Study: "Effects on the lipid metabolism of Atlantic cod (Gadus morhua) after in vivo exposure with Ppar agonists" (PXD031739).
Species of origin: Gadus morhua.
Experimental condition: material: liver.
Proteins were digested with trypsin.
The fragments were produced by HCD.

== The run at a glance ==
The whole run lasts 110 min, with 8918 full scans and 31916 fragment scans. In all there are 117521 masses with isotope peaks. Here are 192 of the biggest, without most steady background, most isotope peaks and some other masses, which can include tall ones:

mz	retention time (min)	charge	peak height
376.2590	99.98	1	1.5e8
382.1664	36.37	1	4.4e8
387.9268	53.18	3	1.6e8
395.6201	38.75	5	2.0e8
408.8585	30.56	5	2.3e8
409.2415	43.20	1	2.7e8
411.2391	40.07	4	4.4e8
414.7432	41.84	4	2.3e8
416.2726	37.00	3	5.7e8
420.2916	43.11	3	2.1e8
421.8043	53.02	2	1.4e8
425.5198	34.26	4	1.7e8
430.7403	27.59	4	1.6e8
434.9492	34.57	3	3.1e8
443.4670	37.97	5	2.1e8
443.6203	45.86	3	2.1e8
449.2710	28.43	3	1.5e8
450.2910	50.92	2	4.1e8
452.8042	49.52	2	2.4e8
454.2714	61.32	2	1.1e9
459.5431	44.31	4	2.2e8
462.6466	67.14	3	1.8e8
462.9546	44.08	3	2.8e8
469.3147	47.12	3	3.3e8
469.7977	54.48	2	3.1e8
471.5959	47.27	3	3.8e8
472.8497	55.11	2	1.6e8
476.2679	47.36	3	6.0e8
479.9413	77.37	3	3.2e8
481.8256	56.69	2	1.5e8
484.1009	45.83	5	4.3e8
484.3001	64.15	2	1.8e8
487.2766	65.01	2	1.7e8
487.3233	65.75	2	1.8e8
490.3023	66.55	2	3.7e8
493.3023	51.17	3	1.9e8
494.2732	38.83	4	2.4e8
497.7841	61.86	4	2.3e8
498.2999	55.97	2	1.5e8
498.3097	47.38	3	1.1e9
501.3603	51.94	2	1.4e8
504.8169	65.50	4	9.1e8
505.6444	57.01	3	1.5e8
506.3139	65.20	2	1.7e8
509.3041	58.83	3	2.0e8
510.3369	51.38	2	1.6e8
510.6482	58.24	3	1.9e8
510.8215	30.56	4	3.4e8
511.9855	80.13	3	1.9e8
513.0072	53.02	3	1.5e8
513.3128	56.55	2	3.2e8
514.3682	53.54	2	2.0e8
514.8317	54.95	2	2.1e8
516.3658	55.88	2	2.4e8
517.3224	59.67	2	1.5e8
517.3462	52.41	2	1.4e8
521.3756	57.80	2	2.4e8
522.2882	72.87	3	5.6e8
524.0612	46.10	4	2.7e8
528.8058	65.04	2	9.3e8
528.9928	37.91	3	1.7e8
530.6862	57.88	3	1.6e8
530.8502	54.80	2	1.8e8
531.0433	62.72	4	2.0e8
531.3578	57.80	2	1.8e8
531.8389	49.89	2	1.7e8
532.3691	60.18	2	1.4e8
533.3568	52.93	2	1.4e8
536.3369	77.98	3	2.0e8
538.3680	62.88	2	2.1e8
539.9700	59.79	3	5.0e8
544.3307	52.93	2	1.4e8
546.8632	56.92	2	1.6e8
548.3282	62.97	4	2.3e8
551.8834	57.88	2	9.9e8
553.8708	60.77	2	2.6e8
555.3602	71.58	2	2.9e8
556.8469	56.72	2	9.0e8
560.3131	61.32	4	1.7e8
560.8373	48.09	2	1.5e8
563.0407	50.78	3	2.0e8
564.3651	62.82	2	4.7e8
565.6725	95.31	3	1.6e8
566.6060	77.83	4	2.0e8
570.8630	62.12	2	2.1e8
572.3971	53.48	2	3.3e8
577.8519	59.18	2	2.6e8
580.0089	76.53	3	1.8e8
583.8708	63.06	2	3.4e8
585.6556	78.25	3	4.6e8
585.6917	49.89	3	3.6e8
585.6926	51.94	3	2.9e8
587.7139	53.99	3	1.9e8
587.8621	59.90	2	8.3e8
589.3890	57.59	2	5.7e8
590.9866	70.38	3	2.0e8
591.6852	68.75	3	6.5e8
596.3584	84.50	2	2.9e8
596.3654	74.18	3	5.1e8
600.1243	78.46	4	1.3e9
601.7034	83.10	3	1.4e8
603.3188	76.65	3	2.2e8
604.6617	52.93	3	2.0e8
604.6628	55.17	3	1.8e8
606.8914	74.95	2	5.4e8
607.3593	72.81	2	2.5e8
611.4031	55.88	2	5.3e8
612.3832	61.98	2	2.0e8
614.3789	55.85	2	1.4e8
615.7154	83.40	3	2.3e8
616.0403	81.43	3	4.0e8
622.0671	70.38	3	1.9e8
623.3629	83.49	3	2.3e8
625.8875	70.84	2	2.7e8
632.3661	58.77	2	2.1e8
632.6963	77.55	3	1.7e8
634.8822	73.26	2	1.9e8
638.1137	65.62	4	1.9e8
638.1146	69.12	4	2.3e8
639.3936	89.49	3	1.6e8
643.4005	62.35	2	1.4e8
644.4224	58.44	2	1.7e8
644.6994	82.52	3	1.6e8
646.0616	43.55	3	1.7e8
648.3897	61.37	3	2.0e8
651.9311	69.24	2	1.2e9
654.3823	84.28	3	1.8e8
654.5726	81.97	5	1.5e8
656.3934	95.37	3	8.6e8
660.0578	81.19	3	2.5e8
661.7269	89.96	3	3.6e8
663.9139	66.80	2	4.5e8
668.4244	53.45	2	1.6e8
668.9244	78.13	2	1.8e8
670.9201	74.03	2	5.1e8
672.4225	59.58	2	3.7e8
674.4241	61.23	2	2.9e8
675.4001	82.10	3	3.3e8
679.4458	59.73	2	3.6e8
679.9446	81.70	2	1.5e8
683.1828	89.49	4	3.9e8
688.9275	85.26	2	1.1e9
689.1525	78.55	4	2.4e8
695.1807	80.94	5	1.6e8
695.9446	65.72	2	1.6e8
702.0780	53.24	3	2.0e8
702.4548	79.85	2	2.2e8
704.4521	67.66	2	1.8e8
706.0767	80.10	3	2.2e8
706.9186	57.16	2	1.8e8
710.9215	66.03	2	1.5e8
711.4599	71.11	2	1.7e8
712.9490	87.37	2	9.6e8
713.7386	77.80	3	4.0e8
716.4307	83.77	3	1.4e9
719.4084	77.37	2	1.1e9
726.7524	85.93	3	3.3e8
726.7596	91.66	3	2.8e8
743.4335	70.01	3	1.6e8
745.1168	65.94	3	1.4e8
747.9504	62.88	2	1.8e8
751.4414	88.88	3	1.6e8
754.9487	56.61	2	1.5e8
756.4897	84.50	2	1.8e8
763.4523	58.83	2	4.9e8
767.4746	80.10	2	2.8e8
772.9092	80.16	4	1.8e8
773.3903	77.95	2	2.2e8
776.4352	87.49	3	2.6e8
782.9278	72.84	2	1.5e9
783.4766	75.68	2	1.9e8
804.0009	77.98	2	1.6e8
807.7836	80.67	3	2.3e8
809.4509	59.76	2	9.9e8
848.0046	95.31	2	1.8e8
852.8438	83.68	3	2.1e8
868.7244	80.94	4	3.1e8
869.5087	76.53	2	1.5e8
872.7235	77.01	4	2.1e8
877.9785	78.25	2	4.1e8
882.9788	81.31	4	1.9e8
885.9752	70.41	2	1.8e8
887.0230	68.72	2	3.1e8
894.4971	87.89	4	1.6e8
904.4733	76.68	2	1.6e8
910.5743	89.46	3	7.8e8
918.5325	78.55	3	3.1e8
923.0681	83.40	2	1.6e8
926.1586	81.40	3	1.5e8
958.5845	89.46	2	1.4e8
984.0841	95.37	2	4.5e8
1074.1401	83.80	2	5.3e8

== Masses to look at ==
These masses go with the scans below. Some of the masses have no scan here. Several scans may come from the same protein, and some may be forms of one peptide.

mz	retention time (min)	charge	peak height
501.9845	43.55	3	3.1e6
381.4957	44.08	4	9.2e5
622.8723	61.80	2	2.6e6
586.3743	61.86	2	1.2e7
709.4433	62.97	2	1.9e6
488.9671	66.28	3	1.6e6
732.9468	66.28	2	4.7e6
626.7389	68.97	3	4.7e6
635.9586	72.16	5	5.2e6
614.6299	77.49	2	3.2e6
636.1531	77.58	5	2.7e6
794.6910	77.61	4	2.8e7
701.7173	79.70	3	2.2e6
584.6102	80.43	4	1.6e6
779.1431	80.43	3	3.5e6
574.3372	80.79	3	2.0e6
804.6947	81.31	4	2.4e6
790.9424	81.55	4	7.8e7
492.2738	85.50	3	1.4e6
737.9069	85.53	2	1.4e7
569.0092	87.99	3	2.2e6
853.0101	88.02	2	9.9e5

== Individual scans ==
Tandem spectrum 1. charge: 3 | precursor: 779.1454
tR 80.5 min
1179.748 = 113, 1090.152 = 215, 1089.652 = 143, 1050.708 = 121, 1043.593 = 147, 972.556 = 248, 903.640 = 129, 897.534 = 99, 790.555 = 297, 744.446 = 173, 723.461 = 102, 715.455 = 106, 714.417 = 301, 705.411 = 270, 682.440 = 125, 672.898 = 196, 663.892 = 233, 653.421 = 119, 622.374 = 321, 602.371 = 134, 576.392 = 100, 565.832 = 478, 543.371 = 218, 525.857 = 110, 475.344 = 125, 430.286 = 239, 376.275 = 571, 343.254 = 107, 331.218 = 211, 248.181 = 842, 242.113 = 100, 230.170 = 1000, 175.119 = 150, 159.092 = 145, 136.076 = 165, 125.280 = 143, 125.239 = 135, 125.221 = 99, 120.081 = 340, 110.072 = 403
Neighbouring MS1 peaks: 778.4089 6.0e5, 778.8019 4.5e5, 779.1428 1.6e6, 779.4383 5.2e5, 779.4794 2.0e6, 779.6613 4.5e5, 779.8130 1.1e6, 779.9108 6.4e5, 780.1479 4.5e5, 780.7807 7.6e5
Fragment ions: 376.28 (y1 +K[TMT6plex]); 790.56 (y3 +GK[TMT6plex]); 903.64 (y4 +I); 1050.71 (y5 +F); 525.86 (y5 2+); 1179.75 (y6 +E); 682.44 (y8 2+ +AL); 331.22 (b1 +[TMT6plex]-T); 430.29 (b2 +V); 543.37 (b3 +L); 744.45 (b6 +SGG); 972.56 (b8 +LD); 1043.59 (b9 +A); 120.08 (imm(F)); 230.17 (whole tag)
Likeliest peptide: [TMT6plex]-TVLSGGLDALEFIGK[TMT6plex]K[TMT6plex]
Probability: 0.85
Runners-up: [TMT6plex]-TVLSGGLDALEFLGK[TMT6plex]K[TMT6plex], probability 0.10
I/L variants: identical fragment masses.

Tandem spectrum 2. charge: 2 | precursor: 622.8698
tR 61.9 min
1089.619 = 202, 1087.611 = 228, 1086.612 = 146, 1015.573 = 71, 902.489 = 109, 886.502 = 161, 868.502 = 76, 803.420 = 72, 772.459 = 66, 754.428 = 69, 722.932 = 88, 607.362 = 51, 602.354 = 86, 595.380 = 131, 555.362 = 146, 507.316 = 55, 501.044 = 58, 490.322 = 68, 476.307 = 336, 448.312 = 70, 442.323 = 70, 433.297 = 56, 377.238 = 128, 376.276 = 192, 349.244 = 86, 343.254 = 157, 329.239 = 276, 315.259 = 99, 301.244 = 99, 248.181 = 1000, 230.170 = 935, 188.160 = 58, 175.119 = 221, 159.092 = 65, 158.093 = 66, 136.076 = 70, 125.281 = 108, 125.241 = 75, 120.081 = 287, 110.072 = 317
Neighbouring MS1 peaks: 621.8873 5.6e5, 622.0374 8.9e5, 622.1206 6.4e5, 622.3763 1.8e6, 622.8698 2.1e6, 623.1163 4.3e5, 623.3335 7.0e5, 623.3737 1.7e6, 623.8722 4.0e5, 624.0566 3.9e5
Fragment ions: 175.12 (y1 +R); 803.42 (y7); 902.49 (y8 +V); 343.25 (b1 +[TMT6plex]-L); 442.32 (b2 +V); 602.35 (b3 +C[Carbamidomethyl]); 772.46 (b5 +LG); 886.50 (b6 +N); 158.09 (y1-NH3); 315.26 (a1); 230.17 (whole tag)
Likeliest peptide: [TMT6plex]-LVC[Carbamidomethyl]LGNLAR
Probability: 0.99
Runners-up: none

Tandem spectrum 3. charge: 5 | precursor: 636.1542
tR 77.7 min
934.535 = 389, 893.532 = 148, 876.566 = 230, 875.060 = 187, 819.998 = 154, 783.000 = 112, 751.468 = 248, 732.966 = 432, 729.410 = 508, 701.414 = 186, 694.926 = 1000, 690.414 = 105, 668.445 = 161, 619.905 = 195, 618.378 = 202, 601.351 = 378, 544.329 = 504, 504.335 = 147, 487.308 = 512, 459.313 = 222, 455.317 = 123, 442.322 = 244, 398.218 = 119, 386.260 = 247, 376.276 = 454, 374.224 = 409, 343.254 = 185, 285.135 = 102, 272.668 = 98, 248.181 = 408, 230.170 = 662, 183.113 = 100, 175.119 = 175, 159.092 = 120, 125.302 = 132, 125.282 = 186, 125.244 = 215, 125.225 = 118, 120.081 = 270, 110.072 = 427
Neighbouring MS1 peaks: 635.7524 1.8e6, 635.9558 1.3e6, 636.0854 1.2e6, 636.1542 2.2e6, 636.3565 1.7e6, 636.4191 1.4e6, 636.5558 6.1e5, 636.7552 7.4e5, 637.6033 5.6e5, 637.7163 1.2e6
Fragment ions: 376.28 (y1 +K[TMT6plex]); 504.34 (y2 +Q); 690.41 (y3 +W); 934.54 (y5 +PF); 694.93 (y7 2+ +PK[TMT6plex]); 751.47 (y8 2+ +L); 820.00 (y9 2+ +H); 893.53 (y10 2+ +F); 374.22 (b2 +[TMT6plex]-SG); 487.31 (b3 +L); 544.33 (b4 +G); 601.35 (b5 +G); 729.41 (b6 +Q); 459.31 (a3); 701.41 (a6); 285.14 (FH internal); 398.22 (LFH internal); 455.32 (PK[TMT6plex] internal); 110.07 (imm(H)); 120.08 (imm(F)); 159.09 (imm(W)); 230.17 (whole tag)
Likeliest peptide: [TMT6plex]-SGLGGQVDM[Oxidation]DALFHLPK[TMT6plex]PFWQK[TMT6plex] as its M+2 isotope
Probability: 0.99
Runners-up: none

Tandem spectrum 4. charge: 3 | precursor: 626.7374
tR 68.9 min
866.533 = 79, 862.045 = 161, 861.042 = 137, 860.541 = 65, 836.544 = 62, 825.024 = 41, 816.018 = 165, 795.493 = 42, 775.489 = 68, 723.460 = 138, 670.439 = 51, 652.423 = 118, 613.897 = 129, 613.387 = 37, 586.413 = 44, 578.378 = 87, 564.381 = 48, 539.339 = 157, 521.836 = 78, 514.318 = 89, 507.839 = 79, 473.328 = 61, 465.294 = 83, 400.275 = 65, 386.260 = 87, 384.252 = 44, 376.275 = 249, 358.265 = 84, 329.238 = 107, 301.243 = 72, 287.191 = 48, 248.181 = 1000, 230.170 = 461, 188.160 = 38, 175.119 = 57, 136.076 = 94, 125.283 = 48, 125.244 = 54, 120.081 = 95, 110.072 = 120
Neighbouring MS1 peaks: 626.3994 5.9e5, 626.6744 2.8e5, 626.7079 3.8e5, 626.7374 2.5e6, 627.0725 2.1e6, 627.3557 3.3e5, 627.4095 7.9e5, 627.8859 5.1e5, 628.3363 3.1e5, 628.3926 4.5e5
Fragment ions: 376.28 (y1 +K[TMT6plex]); 539.34 (y2 +Y); 652.42 (y3 +I); 723.46 (y4 +A); 578.38 (b6 2+); 613.90 (b7 2+ +A); 670.44 (b8 2+ +I); 358.27 (y1-H2O); 136.08 (imm(Y)); 230.17 (whole tag)
Likeliest peptide: [TMT6plex]-MPLARK[TMT6plex]AIYK[TMT6plex]
Probability: 0.75
Runners-up: none

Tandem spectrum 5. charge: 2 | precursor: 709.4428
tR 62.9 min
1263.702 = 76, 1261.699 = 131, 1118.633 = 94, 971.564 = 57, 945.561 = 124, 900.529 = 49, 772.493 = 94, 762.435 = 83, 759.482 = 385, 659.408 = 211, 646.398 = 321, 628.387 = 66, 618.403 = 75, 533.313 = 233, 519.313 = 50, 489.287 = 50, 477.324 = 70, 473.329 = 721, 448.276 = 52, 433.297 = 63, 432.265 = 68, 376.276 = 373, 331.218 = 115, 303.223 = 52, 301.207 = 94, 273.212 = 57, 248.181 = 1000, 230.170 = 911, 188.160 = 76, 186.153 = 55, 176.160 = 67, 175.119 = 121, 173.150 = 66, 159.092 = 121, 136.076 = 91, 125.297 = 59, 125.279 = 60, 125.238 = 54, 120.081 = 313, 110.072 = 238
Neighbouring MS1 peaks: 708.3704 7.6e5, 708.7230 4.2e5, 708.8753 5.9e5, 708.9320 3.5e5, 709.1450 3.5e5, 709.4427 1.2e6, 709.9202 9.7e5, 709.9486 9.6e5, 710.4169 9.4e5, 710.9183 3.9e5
Fragment ions: 376.28 (y1 +K[TMT6plex]); 473.33 (y2 +P); 659.41 (y3 +W); 772.49 (y4 +I); 331.22 (b1 +[TMT6plex]-T); 432.27 (b2 +T); 533.31 (b3 +T); 646.40 (b4 +I); 759.48 (b5 +I); 945.56 (b6 +W); 628.39 (b4-H2O); 303.22 (a1); 618.40 (a4); 159.09 (imm(W)); 230.17 (whole tag)
Likeliest peptide: [TMT6plex]-TTTIIWPK[TMT6plex]
Probability: 0.99
Runners-up: none

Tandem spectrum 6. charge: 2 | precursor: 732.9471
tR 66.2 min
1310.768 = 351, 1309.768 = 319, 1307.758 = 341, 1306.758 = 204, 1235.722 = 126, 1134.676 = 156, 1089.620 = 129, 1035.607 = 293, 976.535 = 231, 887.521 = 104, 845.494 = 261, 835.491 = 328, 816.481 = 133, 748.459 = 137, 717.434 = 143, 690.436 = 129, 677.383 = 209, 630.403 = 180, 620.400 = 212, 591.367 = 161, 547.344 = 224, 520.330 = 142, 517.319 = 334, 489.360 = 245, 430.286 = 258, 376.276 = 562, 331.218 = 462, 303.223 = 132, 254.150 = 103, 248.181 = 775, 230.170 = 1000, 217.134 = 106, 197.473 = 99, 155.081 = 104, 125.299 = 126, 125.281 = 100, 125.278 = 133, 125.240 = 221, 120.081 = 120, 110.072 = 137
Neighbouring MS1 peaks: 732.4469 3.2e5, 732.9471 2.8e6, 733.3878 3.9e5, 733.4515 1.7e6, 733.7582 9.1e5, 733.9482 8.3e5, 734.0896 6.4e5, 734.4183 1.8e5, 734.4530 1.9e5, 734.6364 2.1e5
Fragment ions: 376.28 (y1 +K[TMT6plex]); 489.36 (y2 +L); 620.40 (y3 +M); 748.46 (y4 +Q); 835.49 (y5 +S); 1035.61 (y7 +SL); 1134.68 (y8 +V); 331.22 (b1 +[TMT6plex]-T); 430.29 (b2 +V); 517.32 (b3 +S); 630.40 (b4 +L); 717.43 (b5 +S); 845.49 (b6 +Q); 976.54 (b7 +M); 1089.62 (b8 +L); 303.22 (a1); 230.17 (whole tag)
Likeliest peptide: [TMT6plex]-TVSLSQMLK[TMT6plex]
Probability: 0.99
Runners-up: none

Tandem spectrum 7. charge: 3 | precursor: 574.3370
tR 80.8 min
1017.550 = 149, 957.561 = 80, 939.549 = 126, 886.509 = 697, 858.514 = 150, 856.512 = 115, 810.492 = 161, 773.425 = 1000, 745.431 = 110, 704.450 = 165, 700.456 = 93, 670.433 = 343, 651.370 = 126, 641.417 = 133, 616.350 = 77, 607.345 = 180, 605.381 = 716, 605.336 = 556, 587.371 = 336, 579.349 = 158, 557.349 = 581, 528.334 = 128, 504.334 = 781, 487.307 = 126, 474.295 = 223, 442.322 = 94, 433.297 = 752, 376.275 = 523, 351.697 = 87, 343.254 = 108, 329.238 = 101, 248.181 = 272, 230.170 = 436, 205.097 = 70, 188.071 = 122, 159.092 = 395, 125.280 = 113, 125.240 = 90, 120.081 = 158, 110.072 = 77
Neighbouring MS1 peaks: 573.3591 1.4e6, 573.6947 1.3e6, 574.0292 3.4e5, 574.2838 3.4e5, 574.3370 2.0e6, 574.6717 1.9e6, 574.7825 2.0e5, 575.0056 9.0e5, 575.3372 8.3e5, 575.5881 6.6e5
Fragment ions: 376.28 (y1 +K[TMT6plex]); 504.33 (y2 +Q); 651.37 (y3 +M[Oxidation]); 329.24 (b1 +[TMT6plex]-V); 442.32 (b2 +L); 557.35 (b3 +D); 670.43 (b4 +L); 856.51 (b5 +W); 957.56 (b6 +T); 487.31 (y2-NH3); 587.37 (y3-CH4SO); 700.46 (y4-CH4SO); 939.55 (b6-H2O); 159.09 (imm(W)); 230.17 (whole tag)
Likeliest peptide: [TMT6plex]-VLDLWTLM[Oxidation]QK[TMT6plex]
Probability: 0.90
Runners-up: none

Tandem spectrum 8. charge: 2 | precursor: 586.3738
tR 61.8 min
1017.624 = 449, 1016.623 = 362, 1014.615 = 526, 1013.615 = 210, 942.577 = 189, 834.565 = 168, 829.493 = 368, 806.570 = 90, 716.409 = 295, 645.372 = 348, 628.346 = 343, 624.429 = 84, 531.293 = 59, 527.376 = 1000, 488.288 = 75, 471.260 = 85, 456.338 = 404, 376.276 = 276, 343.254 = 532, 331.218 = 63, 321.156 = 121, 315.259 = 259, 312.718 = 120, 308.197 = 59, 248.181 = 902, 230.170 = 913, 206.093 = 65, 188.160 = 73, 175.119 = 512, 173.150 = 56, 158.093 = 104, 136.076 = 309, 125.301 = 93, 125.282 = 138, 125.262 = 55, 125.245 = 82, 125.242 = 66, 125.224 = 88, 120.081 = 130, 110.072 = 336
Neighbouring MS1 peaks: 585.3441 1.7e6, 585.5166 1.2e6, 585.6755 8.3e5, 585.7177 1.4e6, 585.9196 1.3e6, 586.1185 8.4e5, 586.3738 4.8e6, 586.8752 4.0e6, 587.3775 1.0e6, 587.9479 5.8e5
Fragment ions: 175.12 (y1 +R); 645.37 (y5); 716.41 (y6 +A); 829.49 (y7 +I); 343.25 (b1 +[TMT6plex]-L); 456.34 (b2 +I); 527.38 (b3 +A); 624.43 (b4 +P); 834.57 (b6 +PL); 158.09 (y1-NH3); 321.16 (y2-NH3); 531.29 (y4-NH3); 628.35 (y5-NH3); 315.26 (a1); 806.57 (a6); 308.20 (PPL internal); 471.26 (PPLY internal); 136.08 (imm(Y)); 230.17 (whole tag)
Likeliest peptide: [TMT6plex]-LIAPPLYR
Probability: 0.99
Runners-up: none

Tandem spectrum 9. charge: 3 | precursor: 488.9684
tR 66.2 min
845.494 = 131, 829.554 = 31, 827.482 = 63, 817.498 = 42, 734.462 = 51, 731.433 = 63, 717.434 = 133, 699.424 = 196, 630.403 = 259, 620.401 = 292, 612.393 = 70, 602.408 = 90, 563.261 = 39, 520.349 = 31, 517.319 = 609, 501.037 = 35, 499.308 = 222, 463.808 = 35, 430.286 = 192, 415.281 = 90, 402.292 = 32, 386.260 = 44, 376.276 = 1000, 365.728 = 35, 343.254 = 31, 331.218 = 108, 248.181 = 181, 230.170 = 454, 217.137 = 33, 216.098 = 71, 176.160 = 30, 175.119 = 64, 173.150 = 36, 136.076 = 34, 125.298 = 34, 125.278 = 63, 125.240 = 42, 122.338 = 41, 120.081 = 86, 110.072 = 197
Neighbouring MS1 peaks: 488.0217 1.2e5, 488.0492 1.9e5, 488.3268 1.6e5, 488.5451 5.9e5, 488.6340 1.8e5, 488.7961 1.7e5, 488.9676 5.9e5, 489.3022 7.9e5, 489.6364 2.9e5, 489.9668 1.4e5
Same neutral mass as scan 6, at another charge and at about the same time. The peaks in common include scan 6's b1, b2, b3, b4, b5, b6, y1 and y3.
Fragment ions: 376.28 (y1 +K[TMT6plex]); 620.40 (y3 +ML); 331.22 (b1 +[TMT6plex]-T); 430.29 (b2 +V); 517.32 (b3 +S); 630.40 (b4 +L); 717.43 (b5 +S); 845.49 (b6 +Q); 731.43 (y4-NH3); 499.31 (b3-H2O); 612.39 (b4-H2O); 699.42 (b5-H2O); 827.48 (b6-H2O); 402.29 (a2); 602.41 (a4); 817.50 (a6); 216.10 (SQ internal); 230.17 (whole tag)
Likeliest peptide: [TMT6plex]-TVSLSQMLK[TMT6plex]
Probability: 0.99
Runners-up: none

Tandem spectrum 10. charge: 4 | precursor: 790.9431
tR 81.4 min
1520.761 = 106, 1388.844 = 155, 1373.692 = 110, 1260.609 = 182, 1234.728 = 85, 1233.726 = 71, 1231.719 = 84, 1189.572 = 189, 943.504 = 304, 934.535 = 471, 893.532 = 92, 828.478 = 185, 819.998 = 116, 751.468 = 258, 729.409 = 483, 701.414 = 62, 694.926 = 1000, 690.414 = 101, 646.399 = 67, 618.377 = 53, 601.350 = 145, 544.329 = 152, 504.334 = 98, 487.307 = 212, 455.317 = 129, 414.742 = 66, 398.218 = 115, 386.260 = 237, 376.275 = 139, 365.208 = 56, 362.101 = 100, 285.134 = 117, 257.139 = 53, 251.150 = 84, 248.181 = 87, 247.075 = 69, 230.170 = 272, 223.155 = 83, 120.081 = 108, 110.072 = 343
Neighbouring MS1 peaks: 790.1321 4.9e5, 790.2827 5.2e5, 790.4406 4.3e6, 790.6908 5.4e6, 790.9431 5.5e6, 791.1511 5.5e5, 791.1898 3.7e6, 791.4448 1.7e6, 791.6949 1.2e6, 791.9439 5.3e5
Fragment ions: 376.28 (y1 +K[TMT6plex]); 504.33 (y2 +Q); 690.41 (y3 +W); 934.54 (y5 +PF); 646.40 (y6 2+ +K[TMT6plex]); 1388.84 (y7 +P); 694.93 (y7 2+); 751.47 (y8 2+ +L); 820.00 (y9 2+ +H); 893.53 (y10 2+ +F); 487.31 (b3 +[TMT6plex]-SGL); 544.33 (b4 +G); 601.35 (b5 +G); 729.41 (b6 +Q); 828.48 (b7 +V); 943.50 (b8 +D); 1189.57 (b10 +MD); 1260.61 (b11 +A); 1373.69 (b12 +L); 1520.76 (b13 +F); 701.41 (a6); 223.16 (HL-CO internal); 247.08 (DM internal); 251.15 (HL internal); 257.14 (FH-CO internal); 285.13 (FH internal); 362.10 (DMD internal); 398.22 (LFH internal); 455.32 (PK[TMT6plex] internal); 110.07 (imm(H)); 120.08 (imm(F)); 230.17 (whole tag)
Likeliest peptide: [TMT6plex]-SGLGGQVDMDALFHLPK[TMT6plex]PFWQK[TMT6plex] as its M+2 isotope
Probability: 0.99
Runners-up: none

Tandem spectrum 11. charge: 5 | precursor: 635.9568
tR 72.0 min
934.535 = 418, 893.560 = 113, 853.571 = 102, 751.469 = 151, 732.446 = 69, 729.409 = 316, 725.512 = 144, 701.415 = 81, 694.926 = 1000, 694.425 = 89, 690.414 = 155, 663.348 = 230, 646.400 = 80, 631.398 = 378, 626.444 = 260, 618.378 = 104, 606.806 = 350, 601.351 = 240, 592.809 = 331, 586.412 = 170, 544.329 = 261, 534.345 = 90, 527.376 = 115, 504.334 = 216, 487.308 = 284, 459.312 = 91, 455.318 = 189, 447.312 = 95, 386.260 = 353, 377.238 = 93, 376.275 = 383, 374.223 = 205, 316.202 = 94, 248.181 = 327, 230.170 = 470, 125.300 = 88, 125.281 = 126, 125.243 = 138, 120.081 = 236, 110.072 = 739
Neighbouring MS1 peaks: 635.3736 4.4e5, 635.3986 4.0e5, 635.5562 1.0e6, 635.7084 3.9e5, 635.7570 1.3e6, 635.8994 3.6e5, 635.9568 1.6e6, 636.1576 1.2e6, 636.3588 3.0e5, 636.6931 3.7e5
Fragment ions: 376.28 (y1 +K[TMT6plex]); 504.33 (y2 +Q); 690.41 (y3 +W); 934.54 (y5 +PF); 646.40 (y6 2+ +K[TMT6plex]); 694.93 (y7 2+ +P); 751.47 (y8 2+ +L); 374.22 (b2 +[TMT6plex]-SG); 487.31 (b3 +L); 544.33 (b4 +G); 601.35 (b5 +G); 729.41 (b6 +Q); 459.31 (a3); 701.42 (a6); 455.32 (PK[TMT6plex] internal); 110.07 (imm(H)); 120.08 (imm(F)); 230.17 (whole tag)
Likeliest peptide: [TMT6plex]-SGLGGQVDM[Oxidation]DALFHLPK[TMT6plex]PFWQK[TMT6plex] as its M+1 isotope
Probability: 0.99
Runners-up: none

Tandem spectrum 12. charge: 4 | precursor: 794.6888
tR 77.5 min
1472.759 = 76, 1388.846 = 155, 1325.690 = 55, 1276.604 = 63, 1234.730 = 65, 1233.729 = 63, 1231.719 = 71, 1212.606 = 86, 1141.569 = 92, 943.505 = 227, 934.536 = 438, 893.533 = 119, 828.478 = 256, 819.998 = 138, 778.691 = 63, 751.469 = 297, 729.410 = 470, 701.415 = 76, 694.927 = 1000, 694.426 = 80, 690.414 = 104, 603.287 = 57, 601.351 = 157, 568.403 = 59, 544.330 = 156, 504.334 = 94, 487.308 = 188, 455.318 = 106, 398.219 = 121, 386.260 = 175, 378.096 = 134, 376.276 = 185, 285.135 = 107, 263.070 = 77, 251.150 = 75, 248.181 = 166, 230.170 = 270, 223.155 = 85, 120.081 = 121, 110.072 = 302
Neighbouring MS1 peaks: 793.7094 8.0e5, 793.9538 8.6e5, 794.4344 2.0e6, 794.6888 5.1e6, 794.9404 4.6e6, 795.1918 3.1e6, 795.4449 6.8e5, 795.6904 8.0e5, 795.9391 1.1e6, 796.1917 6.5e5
Fragment ions: 376.28 (y1 +K[TMT6plex]); 504.33 (y2 +Q); 690.41 (y3 +W); 934.54 (y5 +PF); 1388.85 (y7 +PK[TMT6plex]); 694.93 (y7 2+); 751.47 (y8 2+ +L); 820.00 (y9 2+ +H); 893.53 (y10 2+ +F); 487.31 (b3 +[TMT6plex]-SGL); 544.33 (b4 +G); 601.35 (b5 +G); 729.41 (b6 +Q); 828.48 (b7 +V); 943.51 (b8 +D); 1276.60 (b11 +M[Oxidation]DA); 1141.57 (b10-CH4SO); 1212.61 (b11-CH4SO); 1325.69 (b12-CH4SO); 1472.76 (b13-CH4SO); 701.42 (a6); 223.16 (HL-CO internal); 251.15 (HL internal); 263.07 (DM[Oxidation] internal); 285.14 (FH internal); 378.10 (DM[Oxidation]D internal); 398.22 (LFH internal); 455.32 (PK[TMT6plex] internal); 568.40 (LPK[TMT6plex] internal); 110.07 (imm(H)); 120.08 (imm(F)); 230.17 (whole tag)
Likeliest peptide: [TMT6plex]-SGLGGQVDM[Oxidation]DALFHLPK[TMT6plex]PFWQK[TMT6plex] as its M+1 isotope
Probability: 0.99
Runners-up: none

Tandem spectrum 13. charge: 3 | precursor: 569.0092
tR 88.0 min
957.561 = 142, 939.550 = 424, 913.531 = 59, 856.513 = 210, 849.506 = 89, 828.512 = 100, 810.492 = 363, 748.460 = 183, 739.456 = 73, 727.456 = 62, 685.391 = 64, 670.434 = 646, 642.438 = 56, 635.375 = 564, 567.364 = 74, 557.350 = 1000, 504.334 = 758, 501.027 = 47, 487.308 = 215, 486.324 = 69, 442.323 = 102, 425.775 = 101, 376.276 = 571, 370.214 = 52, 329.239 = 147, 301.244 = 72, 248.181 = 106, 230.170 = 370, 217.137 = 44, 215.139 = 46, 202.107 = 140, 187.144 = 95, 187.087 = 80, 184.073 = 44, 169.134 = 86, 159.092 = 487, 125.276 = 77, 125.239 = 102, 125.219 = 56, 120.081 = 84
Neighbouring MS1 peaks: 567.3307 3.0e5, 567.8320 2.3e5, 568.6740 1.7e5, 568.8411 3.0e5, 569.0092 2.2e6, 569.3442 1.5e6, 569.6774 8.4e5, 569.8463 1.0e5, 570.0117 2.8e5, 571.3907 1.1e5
Against scan 7, this peptide measures about 15.98 Da lighter. The peaks in common include that scan's b1, b2, b3, b4, b5, b6, y1 and y2. Shifted by that mass: that scan's y3 to 635.38.
Fragment ions: 376.28 (y1 +K[TMT6plex]); 504.33 (y2 +Q); 635.38 (y3 +M); 748.46 (y4 +L); 849.51 (y5 +T); 329.24 (b1 +[TMT6plex]-V); 442.32 (b2 +L); 557.35 (b3 +D); 670.43 (b4 +L); 856.51 (b5 +W); 957.56 (b6 +T); 486.32 (y2-H2O); 487.31 (y2-NH3); 939.55 (b6-H2O); 301.24 (a1); 642.44 (a4); 187.14 (TL-CO internal); 215.14 (TL internal); 159.09 (imm(W)); 230.17 (whole tag)
Likeliest peptide: [TMT6plex]-VLDLWTLMQK[TMT6plex]
Probability: 0.99
Runners-up: none

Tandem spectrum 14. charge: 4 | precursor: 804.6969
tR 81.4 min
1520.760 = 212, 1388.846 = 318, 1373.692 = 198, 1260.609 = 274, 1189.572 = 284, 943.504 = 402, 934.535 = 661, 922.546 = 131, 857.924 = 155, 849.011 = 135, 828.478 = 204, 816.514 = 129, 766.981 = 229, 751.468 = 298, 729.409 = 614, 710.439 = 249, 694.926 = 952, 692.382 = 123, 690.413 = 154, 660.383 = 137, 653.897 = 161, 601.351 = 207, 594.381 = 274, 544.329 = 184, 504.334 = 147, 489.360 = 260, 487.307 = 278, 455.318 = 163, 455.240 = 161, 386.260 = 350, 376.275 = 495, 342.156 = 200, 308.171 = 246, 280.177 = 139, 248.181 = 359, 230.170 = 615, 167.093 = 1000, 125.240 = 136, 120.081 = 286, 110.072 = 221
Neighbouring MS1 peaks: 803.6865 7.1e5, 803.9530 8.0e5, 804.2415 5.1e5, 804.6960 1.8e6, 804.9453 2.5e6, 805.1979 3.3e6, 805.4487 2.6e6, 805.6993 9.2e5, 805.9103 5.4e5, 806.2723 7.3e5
Fragment ions: 376.28 (y1 +K[TMT6plex]); 504.33 (y2 +Q); 690.41 (y3 +W); 934.54 (y5 +PF); 1388.85 (y7 +PK[TMT6plex]); 694.93 (y7 2+); 751.47 (y8 2+ +L); 487.31 (b3 +[TMT6plex]-SGL); 544.33 (b4 +G); 601.35 (b5 +G); 729.41 (b6 +Q); 828.48 (b7 +V); 943.50 (b8 +D); 1189.57 (b10 +MD); 1260.61 (b11 +A); 1373.69 (b12 +L); 1520.76 (b13 +F); 857.92 (b14 2+ +H[Carbamidomethyl]); 280.18 (H[Carbamidomethyl]L-CO internal); 308.17 (H[Carbamidomethyl]L internal); 342.16 (FH[Carbamidomethyl] internal); 455.24 (LFH[Carbamidomethyl] internal); 455.32 (PK[TMT6plex] internal); 110.07 (imm(H)); 120.08 (imm(F)); 230.17 (whole tag)
Likeliest peptide: [TMT6plex]-SGLGGQVDMDALFH[Carbamidomethyl]LPK[TMT6plex]PFWQK[TMT6plex]
Probability: 0.90
Runners-up: none

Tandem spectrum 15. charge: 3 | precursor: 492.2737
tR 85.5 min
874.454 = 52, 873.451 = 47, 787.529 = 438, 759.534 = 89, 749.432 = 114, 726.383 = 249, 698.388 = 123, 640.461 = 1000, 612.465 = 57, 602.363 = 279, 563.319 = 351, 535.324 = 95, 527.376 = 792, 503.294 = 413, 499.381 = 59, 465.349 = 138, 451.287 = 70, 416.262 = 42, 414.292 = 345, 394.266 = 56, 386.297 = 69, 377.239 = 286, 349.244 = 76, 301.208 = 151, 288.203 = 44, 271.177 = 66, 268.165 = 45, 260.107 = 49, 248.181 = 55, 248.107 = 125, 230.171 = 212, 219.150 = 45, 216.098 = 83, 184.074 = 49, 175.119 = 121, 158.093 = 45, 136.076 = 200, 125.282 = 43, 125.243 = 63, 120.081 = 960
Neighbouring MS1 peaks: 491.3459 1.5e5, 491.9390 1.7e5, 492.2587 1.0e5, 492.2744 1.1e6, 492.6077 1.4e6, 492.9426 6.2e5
Fragment ions: 175.12 (y1 +R); 288.20 (y2 +L); 416.26 (y3 +Q); 503.29 (y4 +S); 602.36 (y5 +V); 749.43 (y6 +F); 377.24 (b1 +[TMT6plex]-F); 563.32 (b2 +W); 726.38 (b3 +Y); 873.45 (b4 +F); 158.09 (y1-NH3); 271.18 (y2-NH3); 349.24 (a1); 535.32 (a2); 698.39 (a3); 216.10 (SQ internal); 120.08 (imm(F)); 136.08 (imm(Y)); 230.17 (whole tag); 874.45 (b4 iso1)
Likeliest peptide: [TMT6plex]-FWYFVSQLR
Probability: 0.99
Runners-up: none

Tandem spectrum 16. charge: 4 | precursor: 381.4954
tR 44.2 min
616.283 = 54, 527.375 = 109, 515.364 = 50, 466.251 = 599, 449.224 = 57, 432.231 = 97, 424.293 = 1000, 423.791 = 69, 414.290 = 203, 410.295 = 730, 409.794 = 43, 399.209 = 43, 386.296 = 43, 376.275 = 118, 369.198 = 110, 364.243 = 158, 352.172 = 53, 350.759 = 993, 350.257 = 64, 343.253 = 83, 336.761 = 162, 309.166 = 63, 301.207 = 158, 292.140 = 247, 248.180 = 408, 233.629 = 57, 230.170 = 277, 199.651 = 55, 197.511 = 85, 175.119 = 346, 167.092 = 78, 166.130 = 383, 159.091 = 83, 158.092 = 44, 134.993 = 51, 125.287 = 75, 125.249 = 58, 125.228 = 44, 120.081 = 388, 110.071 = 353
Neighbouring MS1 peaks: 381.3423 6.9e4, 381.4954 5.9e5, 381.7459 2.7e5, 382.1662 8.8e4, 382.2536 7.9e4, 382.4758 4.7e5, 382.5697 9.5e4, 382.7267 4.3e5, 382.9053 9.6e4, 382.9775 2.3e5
Fragment ions: 175.12 (y1 +R); 369.20 (y2 +H[Carbamidomethyl]); 466.25 (y3 +P); 233.63 (y3 2+); 343.25 (b1 +[TMT6plex]-I); 350.76 (b2 2+ +K[TMT6plex]); 424.29 (b3 2+ +F); 158.09 (y1-NH3); 352.17 (y2-NH3); 449.22 (y3-NH3); 292.14 (PH[Carbamidomethyl] internal); 110.07 (imm(H)); 120.08 (imm(F)); 230.17 (whole tag)
Likeliest peptide: [TMT6plex]-IK[TMT6plex]FPLPH[Carbamidomethyl]R
Probability: 0.90
Runners-up: none

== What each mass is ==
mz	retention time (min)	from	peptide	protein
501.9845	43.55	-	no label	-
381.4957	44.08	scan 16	[TMT6plex]-IK[TMT6plex]FPLPH[Carbamidomethyl]R	rpl18a
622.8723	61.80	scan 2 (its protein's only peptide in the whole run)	[TMT6plex]-LVC[Carbamidomethyl]LGNLAR	DNAAF10 (rests on one peptide)
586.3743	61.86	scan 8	[TMT6plex]-LIAPPLYR	rpl18a
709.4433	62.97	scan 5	[TMT6plex]-TTTIIWPK[TMT6plex]	IAH1
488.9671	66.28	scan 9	[TMT6plex]-TVSLSQMLK[TMT6plex]	FAM114A1
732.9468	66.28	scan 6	[TMT6plex]-TVSLSQMLK[TMT6plex]	FAM114A1
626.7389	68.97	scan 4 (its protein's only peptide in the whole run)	[TMT6plex]-MPLARK[TMT6plex]AIYK[TMT6plex] (uncertain)	Reverse transcriptase domain-containing protein (A0A8C5ADA8), if the peptide is right (rests on one peptide)
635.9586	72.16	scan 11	[TMT6plex]-SGLGGQVDM[Oxidation]DALFHLPK[TMT6plex]PFWQK[TMT6plex] as its M+1 isotope	phosphoenolpyruvate carboxykinase (GTP) (A0A8C5AM35)
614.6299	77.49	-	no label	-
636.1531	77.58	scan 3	[TMT6plex]-SGLGGQVDM[Oxidation]DALFHLPK[TMT6plex]PFWQK[TMT6plex] as its M+2 isotope	phosphoenolpyruvate carboxykinase (GTP) (A0A8C5AM35)
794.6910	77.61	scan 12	[TMT6plex]-SGLGGQVDM[Oxidation]DALFHLPK[TMT6plex]PFWQK[TMT6plex] as its M+1 isotope	phosphoenolpyruvate carboxykinase (GTP) (A0A8C5AM35)
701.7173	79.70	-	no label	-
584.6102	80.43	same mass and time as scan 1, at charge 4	[TMT6plex]-TVLSGGLDALEFIGK[TMT6plex]K[TMT6plex]	FAM114A1
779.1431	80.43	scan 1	[TMT6plex]-TVLSGGLDALEFIGK[TMT6plex]K[TMT6plex]	FAM114A1
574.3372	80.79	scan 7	[TMT6plex]-VLDLWTLM[Oxidation]QK[TMT6plex]	IAH1
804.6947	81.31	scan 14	[TMT6plex]-SGLGGQVDMDALFH[Carbamidomethyl]LPK[TMT6plex]PFWQK[TMT6plex]	phosphoenolpyruvate carboxykinase (GTP) (A0A8C5AM35)
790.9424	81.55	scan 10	[TMT6plex]-SGLGGQVDMDALFHLPK[TMT6plex]PFWQK[TMT6plex] as its M+2 isotope	phosphoenolpyruvate carboxykinase (GTP) (A0A8C5AM35)
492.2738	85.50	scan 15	[TMT6plex]-FWYFVSQLR	rpl18a
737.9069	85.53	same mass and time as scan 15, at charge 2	[TMT6plex]-FWYFVSQLR	rpl18a
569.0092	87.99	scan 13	[TMT6plex]-VLDLWTLMQK[TMT6plex]	IAH1
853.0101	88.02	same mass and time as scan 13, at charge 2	[TMT6plex]-VLDLWTLMQK[TMT6plex]	IAH1

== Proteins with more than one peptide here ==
- Scans 1, 6 and 9: 2 peptides of Family with sequence similarity 114 member A1 (FAM114A1, A0A8C5BYW6). These scans cover residues 91-106 and 128-136 of its 264 residues.
- Scans 5, 7 and 13: 2 peptides of Isoamyl acetate-hydrolyzing esterase 1 homolog (IAH1, A0A8C4ZD68). These scans cover residues 4-11 and 170-179 of its 239 residues.
- Scans 8, 15 and 16: 3 peptides of 60S ribosomal protein L18a (rpl18a, A0A8C4ZRG6). These scans cover residues 22-29, 44-52 and 150-157 of its 176 residues.